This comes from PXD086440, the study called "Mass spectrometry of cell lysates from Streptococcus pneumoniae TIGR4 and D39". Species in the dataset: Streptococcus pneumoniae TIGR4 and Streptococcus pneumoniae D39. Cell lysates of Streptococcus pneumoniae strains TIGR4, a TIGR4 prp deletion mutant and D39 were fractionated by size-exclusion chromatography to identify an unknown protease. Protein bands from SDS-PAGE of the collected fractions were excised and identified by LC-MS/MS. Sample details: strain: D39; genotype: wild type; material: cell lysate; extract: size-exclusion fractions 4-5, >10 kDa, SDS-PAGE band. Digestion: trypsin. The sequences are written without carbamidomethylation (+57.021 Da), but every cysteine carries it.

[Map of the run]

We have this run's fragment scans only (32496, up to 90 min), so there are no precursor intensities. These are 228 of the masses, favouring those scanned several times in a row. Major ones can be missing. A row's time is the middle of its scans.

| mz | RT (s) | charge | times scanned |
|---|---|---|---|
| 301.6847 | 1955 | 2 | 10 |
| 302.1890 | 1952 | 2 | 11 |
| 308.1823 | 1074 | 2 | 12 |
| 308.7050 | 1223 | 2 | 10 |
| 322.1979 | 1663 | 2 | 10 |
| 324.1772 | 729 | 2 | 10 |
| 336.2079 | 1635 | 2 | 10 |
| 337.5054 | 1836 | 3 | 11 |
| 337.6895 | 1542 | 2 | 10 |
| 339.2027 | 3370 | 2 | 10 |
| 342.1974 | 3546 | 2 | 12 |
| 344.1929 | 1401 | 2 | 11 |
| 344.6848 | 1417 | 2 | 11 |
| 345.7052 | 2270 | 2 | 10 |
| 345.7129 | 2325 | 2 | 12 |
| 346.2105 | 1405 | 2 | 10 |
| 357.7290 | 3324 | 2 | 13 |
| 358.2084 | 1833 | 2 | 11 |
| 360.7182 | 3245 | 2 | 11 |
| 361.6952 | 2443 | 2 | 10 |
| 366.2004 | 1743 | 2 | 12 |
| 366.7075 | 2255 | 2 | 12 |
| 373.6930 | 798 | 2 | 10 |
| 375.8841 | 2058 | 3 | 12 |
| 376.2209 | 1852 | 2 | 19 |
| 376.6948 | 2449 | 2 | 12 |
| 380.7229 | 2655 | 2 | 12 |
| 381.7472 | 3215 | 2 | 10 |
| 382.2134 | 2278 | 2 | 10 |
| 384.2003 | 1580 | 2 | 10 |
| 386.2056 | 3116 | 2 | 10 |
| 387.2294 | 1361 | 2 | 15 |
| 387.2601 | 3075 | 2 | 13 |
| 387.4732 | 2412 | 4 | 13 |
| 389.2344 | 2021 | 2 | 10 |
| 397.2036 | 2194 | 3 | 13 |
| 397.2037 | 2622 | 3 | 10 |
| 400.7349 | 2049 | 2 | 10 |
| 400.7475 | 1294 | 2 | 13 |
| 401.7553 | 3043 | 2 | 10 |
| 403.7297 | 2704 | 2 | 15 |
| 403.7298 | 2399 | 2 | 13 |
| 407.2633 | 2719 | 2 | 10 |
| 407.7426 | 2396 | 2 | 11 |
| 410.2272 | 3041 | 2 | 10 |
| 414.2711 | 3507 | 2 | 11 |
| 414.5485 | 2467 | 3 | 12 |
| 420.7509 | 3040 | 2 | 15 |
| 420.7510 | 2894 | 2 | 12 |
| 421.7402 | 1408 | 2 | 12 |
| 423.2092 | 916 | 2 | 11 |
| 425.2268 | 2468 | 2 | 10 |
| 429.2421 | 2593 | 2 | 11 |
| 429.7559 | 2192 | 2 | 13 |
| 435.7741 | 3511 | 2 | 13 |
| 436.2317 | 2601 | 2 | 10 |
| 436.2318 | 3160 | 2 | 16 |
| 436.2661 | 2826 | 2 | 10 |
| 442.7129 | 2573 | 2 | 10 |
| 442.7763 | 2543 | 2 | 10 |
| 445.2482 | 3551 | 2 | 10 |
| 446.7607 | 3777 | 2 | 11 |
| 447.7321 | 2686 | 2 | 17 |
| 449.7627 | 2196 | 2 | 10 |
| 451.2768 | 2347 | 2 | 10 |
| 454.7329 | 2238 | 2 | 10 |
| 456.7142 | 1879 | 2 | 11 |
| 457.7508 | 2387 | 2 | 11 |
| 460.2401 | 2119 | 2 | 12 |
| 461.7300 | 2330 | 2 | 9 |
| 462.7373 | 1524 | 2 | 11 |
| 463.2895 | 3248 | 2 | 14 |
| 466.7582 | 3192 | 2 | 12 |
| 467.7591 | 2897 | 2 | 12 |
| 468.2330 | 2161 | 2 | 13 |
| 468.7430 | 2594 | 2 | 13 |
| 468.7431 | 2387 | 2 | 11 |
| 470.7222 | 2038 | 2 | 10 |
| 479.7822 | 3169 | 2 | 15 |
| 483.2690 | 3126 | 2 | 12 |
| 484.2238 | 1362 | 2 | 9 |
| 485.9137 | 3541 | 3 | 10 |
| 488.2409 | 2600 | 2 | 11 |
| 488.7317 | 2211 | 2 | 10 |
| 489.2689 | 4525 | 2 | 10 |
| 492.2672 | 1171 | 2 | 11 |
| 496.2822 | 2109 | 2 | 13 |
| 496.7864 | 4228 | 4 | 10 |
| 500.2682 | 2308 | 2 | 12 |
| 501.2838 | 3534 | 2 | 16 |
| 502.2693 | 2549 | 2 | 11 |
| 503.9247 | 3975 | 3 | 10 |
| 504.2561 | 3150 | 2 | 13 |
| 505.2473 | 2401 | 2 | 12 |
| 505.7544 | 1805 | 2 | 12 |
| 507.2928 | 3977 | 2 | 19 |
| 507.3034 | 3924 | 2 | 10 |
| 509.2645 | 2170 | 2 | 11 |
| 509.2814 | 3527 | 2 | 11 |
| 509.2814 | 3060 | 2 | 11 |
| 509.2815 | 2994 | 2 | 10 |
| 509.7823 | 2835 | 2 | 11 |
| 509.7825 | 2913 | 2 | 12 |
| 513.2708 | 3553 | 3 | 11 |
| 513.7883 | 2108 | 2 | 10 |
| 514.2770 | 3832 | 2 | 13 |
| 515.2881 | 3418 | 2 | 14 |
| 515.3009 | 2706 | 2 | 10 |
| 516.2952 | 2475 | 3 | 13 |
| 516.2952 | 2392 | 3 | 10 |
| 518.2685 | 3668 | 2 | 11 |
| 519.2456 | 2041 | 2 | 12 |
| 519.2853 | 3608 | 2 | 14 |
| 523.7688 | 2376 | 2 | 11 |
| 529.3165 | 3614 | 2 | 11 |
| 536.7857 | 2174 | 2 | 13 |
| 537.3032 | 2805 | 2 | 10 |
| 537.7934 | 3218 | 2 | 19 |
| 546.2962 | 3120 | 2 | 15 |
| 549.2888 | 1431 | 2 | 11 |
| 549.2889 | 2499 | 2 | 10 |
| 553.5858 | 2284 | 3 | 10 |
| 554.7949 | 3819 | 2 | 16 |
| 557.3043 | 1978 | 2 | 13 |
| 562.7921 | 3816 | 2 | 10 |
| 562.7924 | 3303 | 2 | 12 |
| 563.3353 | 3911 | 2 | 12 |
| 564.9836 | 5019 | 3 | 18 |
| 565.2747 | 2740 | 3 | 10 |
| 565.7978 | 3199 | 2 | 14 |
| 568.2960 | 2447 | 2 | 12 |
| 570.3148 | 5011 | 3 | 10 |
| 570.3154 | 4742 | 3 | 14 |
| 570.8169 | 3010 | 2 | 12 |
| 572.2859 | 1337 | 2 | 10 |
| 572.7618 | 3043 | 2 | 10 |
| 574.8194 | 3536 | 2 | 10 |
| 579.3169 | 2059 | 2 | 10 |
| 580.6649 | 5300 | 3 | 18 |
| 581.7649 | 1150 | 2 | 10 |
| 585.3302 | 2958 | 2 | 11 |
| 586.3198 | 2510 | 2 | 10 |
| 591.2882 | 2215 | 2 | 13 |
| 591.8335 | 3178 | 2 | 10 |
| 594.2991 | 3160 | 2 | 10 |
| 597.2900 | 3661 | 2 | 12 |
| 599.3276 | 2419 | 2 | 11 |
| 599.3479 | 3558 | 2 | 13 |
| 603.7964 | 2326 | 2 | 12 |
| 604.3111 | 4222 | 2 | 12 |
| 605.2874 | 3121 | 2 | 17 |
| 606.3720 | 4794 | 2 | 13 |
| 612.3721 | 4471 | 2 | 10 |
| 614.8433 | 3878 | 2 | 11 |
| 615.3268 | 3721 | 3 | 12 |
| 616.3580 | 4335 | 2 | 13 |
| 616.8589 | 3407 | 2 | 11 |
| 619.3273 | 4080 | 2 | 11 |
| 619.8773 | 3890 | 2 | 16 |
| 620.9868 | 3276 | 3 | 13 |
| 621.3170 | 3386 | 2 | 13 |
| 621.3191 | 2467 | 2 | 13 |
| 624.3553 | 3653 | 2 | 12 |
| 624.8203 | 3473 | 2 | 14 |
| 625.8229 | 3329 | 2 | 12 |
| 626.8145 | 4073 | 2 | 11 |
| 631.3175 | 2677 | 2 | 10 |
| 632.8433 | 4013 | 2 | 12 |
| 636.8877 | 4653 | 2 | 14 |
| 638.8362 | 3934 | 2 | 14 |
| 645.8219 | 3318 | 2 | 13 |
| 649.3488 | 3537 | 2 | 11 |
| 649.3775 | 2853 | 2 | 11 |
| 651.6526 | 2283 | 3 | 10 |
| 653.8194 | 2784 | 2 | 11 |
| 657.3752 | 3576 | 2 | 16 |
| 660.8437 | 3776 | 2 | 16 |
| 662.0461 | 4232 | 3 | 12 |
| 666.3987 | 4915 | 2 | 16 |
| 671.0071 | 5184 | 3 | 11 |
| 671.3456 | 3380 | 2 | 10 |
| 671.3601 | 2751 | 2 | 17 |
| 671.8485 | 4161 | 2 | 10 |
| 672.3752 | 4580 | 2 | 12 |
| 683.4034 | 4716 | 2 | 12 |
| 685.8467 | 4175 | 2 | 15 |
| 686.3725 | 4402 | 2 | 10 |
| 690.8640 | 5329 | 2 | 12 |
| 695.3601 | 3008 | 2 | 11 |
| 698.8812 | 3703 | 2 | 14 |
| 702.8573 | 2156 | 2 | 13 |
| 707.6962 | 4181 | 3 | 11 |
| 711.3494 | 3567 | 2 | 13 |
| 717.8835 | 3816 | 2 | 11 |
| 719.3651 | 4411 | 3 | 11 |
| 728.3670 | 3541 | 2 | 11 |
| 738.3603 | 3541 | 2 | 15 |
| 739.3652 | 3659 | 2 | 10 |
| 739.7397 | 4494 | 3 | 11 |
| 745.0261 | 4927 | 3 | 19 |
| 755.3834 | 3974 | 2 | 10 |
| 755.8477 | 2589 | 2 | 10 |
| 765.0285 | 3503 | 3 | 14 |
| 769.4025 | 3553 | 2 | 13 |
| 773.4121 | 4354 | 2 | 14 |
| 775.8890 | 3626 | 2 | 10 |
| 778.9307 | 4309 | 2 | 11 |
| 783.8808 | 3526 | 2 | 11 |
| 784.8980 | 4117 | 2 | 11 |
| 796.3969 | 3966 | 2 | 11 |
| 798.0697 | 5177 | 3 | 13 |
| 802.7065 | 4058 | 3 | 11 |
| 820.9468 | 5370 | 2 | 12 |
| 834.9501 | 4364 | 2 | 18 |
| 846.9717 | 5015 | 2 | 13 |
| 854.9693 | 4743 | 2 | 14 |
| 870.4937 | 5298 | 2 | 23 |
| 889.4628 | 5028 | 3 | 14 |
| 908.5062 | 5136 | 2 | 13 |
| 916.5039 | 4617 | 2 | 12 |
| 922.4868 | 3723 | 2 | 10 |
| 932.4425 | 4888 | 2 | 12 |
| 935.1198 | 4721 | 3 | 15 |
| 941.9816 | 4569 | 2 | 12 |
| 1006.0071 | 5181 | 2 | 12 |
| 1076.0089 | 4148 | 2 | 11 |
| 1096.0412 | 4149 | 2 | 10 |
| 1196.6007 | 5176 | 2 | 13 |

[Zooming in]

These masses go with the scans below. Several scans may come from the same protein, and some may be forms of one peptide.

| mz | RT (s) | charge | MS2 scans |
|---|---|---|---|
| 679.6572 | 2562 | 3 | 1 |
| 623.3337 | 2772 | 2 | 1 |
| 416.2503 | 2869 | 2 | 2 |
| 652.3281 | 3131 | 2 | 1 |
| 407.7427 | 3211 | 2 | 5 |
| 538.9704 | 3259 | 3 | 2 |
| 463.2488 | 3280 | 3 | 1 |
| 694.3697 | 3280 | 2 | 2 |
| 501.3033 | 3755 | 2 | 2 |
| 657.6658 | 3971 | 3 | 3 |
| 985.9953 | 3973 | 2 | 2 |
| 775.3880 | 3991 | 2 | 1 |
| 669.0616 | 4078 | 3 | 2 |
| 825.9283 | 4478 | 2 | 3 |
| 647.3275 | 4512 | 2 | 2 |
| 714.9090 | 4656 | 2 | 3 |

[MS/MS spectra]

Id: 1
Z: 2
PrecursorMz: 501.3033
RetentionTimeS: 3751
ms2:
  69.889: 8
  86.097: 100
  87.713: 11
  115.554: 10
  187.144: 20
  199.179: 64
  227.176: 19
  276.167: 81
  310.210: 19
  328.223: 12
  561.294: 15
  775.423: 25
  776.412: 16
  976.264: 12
ID: IITILGDTR
Estimated confidence: very high
Could also be: nothing close
From: Ribonuclease Z (rnz, Q04LL3)
Assigned peaks:
  276.167 y2
  561.294 y5
  775.423 y7
  227.176 b2
  328.223 b3
  310.210 b3-H2O
  199.179 a2
  86.097 imm. L/I

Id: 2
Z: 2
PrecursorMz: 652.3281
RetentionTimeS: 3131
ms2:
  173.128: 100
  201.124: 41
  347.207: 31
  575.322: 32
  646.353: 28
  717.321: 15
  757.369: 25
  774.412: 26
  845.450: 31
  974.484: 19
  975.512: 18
ID: SLEEAQALDATR
Estimated confidence: very high
Could also be: nothing close
From: 3-dehydroquinate dehydratase (aroD, Q04JX0)
Assigned peaks:
  347.207 y3
  575.322 y5
  646.353 y6
  774.412 y7
  845.450 y8
  974.484 y9
  201.124 b2
  173.128 a2

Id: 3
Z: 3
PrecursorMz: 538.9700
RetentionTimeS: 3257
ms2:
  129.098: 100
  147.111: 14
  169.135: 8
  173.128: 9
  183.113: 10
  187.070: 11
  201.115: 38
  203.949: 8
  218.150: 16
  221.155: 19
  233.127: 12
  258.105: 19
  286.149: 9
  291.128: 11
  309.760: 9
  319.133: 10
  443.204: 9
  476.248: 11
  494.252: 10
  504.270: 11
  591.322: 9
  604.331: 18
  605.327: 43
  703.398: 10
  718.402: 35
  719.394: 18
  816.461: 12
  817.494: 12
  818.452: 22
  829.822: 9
ID: VKEAELELVKEEAK
Estimated confidence: high
Could also be: nothing close
From: a variant or close relative of Choline binding protein A (cbpA, A0A0H2US50)
Assigned peaks:
  147.111 y1
  218.150 y2
  604.331 y5
  703.398 y6

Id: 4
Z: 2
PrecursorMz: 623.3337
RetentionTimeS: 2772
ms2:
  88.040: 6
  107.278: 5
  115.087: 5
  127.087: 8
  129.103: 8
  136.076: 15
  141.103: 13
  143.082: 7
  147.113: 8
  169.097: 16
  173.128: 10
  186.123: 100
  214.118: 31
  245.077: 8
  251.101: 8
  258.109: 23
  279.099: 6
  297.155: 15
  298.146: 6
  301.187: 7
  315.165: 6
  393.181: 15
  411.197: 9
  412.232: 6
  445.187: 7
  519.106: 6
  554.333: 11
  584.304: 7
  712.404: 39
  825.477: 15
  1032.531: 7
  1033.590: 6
ID: AADYISAPRPGK
Estimated confidence: very high
Could also be: nothing close
From: Ribonuclease Z (rnz, Q04LL3)
Assigned peaks:
  147.113 y1
  301.187 y3
  554.333 y5
  712.404 y7
  143.082 b2
  258.109 b3
  129.103 y1-H2O
  186.123 y2-H2O
  115.087 a2
  412.232 int. SAPR
  88.040 imm. D
  136.076 imm. Y

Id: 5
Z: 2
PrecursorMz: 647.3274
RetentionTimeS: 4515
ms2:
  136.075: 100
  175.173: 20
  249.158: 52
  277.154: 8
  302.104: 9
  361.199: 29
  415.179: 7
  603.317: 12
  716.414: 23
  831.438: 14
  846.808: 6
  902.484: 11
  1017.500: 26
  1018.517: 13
ID: YLDADIIEWR
Estimated confidence: very high
Could also be: nothing close
From: 3-dehydroquinate dehydratase (aroD, Q04JX0)
Assigned peaks:
  361.199 y2
  603.317 y4
  716.414 y5
  831.438 y6
  902.484 y7
  1017.500 y8
  277.154 b2
  249.158 a2
  136.075 imm. Y

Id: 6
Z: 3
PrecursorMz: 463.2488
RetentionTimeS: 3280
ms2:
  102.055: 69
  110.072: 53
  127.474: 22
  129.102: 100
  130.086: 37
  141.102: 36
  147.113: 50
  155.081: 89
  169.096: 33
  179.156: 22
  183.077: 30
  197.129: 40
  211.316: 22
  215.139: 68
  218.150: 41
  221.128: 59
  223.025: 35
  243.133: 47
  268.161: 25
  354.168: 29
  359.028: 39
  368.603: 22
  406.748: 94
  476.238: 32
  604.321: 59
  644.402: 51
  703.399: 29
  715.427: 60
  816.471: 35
Against scan 3, this peptide measures about 227.16 Da lighter. Recurring here: scan 3's y1, y2, y5 and y6.
ID: EAELELVKEEAK
Estimated confidence: very high
Could also be: nothing close
From: a variant or close relative of Choline binding protein A (cbpA, A0A0H2US50)
Assigned peaks:
  147.113 y1
  218.150 y2
  476.238 y4
  604.321 y5
  703.399 y6
  816.471 y7
  129.102 y1-H2O
  130.086 y1-NH3
  183.077 b2-H2O
  102.055 a1

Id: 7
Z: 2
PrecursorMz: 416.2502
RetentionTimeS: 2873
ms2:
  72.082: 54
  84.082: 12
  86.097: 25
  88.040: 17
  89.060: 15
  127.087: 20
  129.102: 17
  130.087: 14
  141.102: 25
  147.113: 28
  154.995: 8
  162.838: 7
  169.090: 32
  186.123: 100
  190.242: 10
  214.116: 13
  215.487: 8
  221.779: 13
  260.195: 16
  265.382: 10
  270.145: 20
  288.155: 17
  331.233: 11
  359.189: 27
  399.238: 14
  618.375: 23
ID: NVSSLALK
Estimated confidence: moderate
Could also be: nothing close
From: Ribonuclease Z (rnz, Q04LL3), if the peptide is right
Assigned peaks:
  147.113 y1
  260.195 y2
  331.233 y3
  618.375 y6
  214.116 b2
  129.102 y1-H2O
  130.087 y1-NH3
  186.123 a2
  270.145 int. SSL-H2O
  288.155 int. SSL
  359.189 int. SSLA
  72.082 imm. V
  84.082 imm. K-NH3
  86.097 imm. L/I

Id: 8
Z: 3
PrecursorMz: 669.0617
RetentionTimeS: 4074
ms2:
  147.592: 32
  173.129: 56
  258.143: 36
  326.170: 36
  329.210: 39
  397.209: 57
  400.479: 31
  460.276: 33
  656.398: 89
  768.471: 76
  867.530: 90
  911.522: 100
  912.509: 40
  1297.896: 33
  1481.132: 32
ID: SLGVKPSVVINPGTPVEAIK
Estimated confidence: high
Could also be: nothing close
From: Ribulose-phosphate 3-epimerase (rpe, A0A0H2ZM74)
Assigned peaks:
  460.276 y4
  656.398 y6
  911.522 y9
  258.143 b3
  768.471 b8
  867.530 b9
  173.129 a2
  326.170 int. PVE
  397.209 int. PVEA

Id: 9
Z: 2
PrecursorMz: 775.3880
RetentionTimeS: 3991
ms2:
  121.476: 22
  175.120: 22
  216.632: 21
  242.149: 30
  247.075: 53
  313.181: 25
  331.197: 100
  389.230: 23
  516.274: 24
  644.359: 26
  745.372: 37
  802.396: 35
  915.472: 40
ID: MDIQFLGTGAGQPSK
Estimated confidence: high
Could also be: nothing close
From: Ribonuclease Z (rnz, Q04LL3)
Assigned peaks:
  331.197 y3
  516.274 y5
  745.372 y8
  802.396 y9
  915.472 y10
  247.075 b2
  313.181 y3-H2O
  242.149 int. IQ

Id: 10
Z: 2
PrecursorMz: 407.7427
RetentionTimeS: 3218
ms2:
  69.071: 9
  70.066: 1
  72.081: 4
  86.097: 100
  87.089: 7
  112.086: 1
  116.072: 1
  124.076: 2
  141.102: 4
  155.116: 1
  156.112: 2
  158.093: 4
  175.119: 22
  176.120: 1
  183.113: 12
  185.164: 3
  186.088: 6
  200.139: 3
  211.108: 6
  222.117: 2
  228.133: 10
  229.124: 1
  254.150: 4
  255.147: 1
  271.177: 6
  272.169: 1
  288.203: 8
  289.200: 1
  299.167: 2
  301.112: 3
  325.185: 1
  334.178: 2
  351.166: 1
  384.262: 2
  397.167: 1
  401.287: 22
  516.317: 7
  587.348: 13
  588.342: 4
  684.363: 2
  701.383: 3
ID: INADILR
Estimated confidence: very high
Could also be: nothing close
From: Small ribosomal subunit protein bS6 (rpsF, Q04JK8)
Assigned peaks:
  175.119 y1
  288.203 y2
  401.287 y3
  516.317 y4
  587.348 y5
  701.383 y6
  228.133 b2
  299.167 b3
  158.093 y1-NH3
  384.262 y3-NH3
  684.363 y6-NH3
  211.108 b2-NH3
  397.167 b4-NH3
  200.139 a2
  271.177 a3
  186.088 int. NA
  301.112 int. NAD
  86.097 imm. L/I
  112.086 imm. R-NH3
  176.120 y1 M+1

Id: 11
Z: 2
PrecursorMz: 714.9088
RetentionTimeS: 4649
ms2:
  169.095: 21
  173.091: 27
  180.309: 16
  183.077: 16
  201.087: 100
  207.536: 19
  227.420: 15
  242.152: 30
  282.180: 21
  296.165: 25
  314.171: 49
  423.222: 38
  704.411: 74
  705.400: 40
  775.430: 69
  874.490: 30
ID: EAILQVAPAIFEK
Estimated confidence: very high
Could also be: nothing close
From: 3-dehydroquinate dehydratase (aroD, Q04JX0)
Assigned peaks:
  423.222 y3
  704.411 y6
  775.430 y7
  874.490 y8
  201.087 b2
  314.171 b3
  183.077 b2-H2O
  296.165 b3-H2O
  173.091 a2
  169.095 int. AP
  282.180 int. PAI

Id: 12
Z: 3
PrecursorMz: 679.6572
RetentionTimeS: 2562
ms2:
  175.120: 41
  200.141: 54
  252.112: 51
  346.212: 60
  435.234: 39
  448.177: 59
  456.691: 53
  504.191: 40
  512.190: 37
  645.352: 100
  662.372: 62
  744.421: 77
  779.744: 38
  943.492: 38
ID: NHGHSTNM[+15.9949]QAAQVAVEAGAK
Estimated confidence: high
Could also be: nothing close
From: Ribonuclease Z (rnz, Q04LL3)
Assigned peaks:
  346.212 y4
  645.352 y7
  744.421 y8
  252.112 b2
  448.177 b8++
  200.141 y2-H2O

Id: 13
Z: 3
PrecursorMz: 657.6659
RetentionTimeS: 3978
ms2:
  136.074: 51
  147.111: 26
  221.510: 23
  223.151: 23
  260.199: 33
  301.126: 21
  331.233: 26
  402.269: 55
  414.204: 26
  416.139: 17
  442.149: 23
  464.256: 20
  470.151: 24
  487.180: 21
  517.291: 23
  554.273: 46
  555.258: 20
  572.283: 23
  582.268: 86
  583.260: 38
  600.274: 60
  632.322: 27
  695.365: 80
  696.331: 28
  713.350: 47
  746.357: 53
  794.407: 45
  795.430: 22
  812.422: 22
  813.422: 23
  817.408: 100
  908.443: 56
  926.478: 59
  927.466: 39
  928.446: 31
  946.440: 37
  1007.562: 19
ID: EGLYHIVNVEANDDAALK
Estimated confidence: very high
Could also be: nothing close
From: Small ribosomal subunit protein bS6 (rpsF, Q04JK8)
Assigned peaks:
  147.111 y1
  260.199 y2
  331.233 y3
  402.269 y4
  517.291 y5
  632.322 y6
  746.357 y7
  817.408 y8
  946.440 y9
  600.274 b5
  713.350 b6
  812.422 b7
  926.478 b8
  928.446 y9-H2O
  582.268 b5-H2O
  794.407 b7-H2O
  908.443 b8-H2O
  572.283 a5
  301.126 int. YH
  416.139 int. ANDD
  464.256 int. HIVN
  136.074 imm. Y
  813.422 b7 M+1

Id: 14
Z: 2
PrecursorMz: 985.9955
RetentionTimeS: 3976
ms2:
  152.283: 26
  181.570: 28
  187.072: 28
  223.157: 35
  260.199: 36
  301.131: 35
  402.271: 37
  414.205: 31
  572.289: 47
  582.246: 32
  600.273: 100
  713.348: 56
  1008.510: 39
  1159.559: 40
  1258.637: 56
Same neutral mass as scan 13, in a different charge state and at about the same time. Shared peaks include that scan's b5, b6, y2 and y4.
ID: EGLYHIVNVEANDDAALK
Estimated confidence: high
Could also be: nothing close
From: Small ribosomal subunit protein bS6 (rpsF, Q04JK8)
Assigned peaks:
  260.199 y2
  402.271 y4
  1159.559 y11
  1258.637 y12
  187.072 b2
  600.273 b5
  713.348 b6
  1008.510 b9-NH3
  301.131 int. YH

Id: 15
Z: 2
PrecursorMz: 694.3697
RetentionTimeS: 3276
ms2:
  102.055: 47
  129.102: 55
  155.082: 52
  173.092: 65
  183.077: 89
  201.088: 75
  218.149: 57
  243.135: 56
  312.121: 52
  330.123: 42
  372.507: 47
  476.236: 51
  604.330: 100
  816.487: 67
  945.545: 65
Same neutral mass as scan 6, in a different charge state and at about the same time. Recurring here: scan 6's y2, y4, y5 and y7.
ID: EAELELVKEEAK
Estimated confidence: very high
Could also be: nothing close
From: a variant or close relative of Choline binding protein A (cbpA, A0A0H2US50)
Assigned peaks:
  218.149 y2
  476.236 y4
  604.330 y5
  816.487 y7
  201.088 b2
  330.123 b3
  129.102 y1-H2O
  183.077 b2-H2O
  312.121 b3-H2O
  102.055 a1
  173.092 a2
  243.135 int. EL

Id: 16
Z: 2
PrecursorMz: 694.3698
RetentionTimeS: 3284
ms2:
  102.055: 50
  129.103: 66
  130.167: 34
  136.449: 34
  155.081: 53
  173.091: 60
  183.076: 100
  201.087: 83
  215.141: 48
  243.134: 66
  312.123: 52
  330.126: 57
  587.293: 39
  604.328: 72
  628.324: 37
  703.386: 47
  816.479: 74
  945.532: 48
Same precursor as scan 15 and at about the same time. The peaks in common include that scan's b2, b3, y5 and y7.
ID: EAELELVKEEAK
Estimated confidence: very high
Could also be: nothing close
From: a variant or close relative of Choline binding protein A (cbpA, A0A0H2US50)
Assigned peaks:
  604.328 y5
  703.386 y6
  816.479 y7
  945.532 y8
  201.087 b2
  330.126 b3
  129.103 y1-H2O
  587.293 y5-NH3
  183.076 b2-H2O
  312.123 b3-H2O
  102.055 a1
  173.091 a2
  243.134 int. EL

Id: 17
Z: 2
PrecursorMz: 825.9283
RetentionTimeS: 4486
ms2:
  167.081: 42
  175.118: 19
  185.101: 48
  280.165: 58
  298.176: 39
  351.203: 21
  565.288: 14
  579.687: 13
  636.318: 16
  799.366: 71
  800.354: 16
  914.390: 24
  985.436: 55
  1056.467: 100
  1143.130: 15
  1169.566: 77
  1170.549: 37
ID: IAPSILAADYANFER
Estimated confidence: very high
Could also be: nothing close
From: Ribulose-phosphate 3-epimerase (rpe, A0A0H2ZM74)
Assigned peaks:
  175.118 y1
  636.318 y5
  799.366 y6
  914.390 y7
  985.436 y8
  1056.467 y9
  1169.566 y10
  351.203 b4-H2O
  280.165 int. PSI-H2O
  298.176 int. PSI

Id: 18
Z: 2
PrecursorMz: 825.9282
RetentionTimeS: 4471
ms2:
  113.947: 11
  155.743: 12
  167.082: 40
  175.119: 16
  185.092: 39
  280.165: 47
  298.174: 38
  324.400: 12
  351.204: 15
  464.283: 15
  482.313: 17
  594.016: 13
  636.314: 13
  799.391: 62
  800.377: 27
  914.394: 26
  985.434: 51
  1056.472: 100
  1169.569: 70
Same precursor as scan 17 and at about the same time. Shared peaks include scan 17's y1, y5, y7, y8, y9 and y10.
ID: IAPSILAADYANFER
Estimated confidence: high
Could also be: nothing close
From: Ribulose-phosphate 3-epimerase (rpe, A0A0H2ZM74)
Assigned peaks:
  175.119 y1
  636.314 y5
  914.394 y7
  985.434 y8
  1056.472 y9
  1169.569 y10
  351.204 b4-H2O
  464.283 b5-H2O
  167.082 int. PS-H2O
  185.092 int. PS
  280.165 int. PSI-H2O
  298.174 int. PSI

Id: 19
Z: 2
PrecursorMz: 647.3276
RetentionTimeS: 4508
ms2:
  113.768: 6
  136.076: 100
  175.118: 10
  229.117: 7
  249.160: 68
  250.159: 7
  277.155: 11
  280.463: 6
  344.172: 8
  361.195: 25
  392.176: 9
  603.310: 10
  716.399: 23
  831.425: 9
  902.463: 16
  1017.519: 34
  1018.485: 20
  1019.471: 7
The same precursor as scan 5 and at about the same time. Shared peaks include scan 5's b2, y2, y4, y5 and y6.
ID: YLDADIIEWR
Estimated confidence: very high
Could also be: nothing close
From: 3-dehydroquinate dehydratase (aroD, Q04JX0)
Assigned peaks:
  175.118 y1
  361.195 y2
  603.310 y4
  716.399 y5
  831.425 y6
  902.463 y7
  277.155 b2
  392.176 b3
  344.172 y2-NH3
  249.160 a2
  229.117 int. LD
  136.076 imm. Y

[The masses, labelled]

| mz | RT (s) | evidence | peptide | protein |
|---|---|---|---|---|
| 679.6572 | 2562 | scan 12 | NHGHSTNM[+15.9949]QAAQVAVEAGAK | rnz |
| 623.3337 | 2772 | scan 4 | AADYISAPRPGK | rnz |
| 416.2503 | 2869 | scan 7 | NVSSLALK (uncertain) | rnz, if the peptide is right |
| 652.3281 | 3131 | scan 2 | SLEEAQALDATR | aroD |
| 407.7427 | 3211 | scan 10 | INADILR | rpsF |
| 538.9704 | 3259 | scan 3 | VKEAELELVKEEAK | a variant or close relative of cbpA |
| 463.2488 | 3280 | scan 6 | EAELELVKEEAK | a variant or close relative of cbpA |
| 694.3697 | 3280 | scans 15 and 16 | EAELELVKEEAK | a variant or close relative of cbpA |
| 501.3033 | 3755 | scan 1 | IITILGDTR | rnz |
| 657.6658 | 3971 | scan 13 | EGLYHIVNVEANDDAALK | rpsF |
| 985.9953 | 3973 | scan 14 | EGLYHIVNVEANDDAALK | rpsF |
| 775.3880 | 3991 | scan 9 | MDIQFLGTGAGQPSK | rnz |
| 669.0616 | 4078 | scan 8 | SLGVKPSVVINPGTPVEAIK | rpe |
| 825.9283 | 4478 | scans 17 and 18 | IAPSILAADYANFER | rpe |
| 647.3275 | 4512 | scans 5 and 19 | YLDADIIEWR | aroD |
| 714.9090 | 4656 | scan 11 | EAILQVAPAIFEK | aroD |

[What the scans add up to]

- Scans 1, 4, 9 and 12: 4 peptides of Ribonuclease Z (rnz, Q04LL3). These scans cover residues 1-15, 198-218 and 249-268 of its 309 residues. Scan 7 may belong here too.
- Scans 2, 5, 11 and 19: 3 peptides of 3-dehydroquinate dehydratase (aroD, Q04JX0). These scans cover residues 11-32 and 39-51 of its 225 residues.
- Scans 3, 6, 15 and 16: 2 peptides of Choline binding protein A (cbpA, A0A0H2US50) or of its close relatives.
- Scans 8, 17 and 18: 2 peptides of Ribulose-phosphate 3-epimerase (rpe, A0A0H2ZM74). These scans cover residues 6-20 and 107-126 of its 218 residues.
- Scans 10, 13 and 14: 2 peptides of Small ribosomal subunit protein bS6 (rpsF, Q04JK8). These scans cover residues 57-74 and 82-88 of its 96 residues.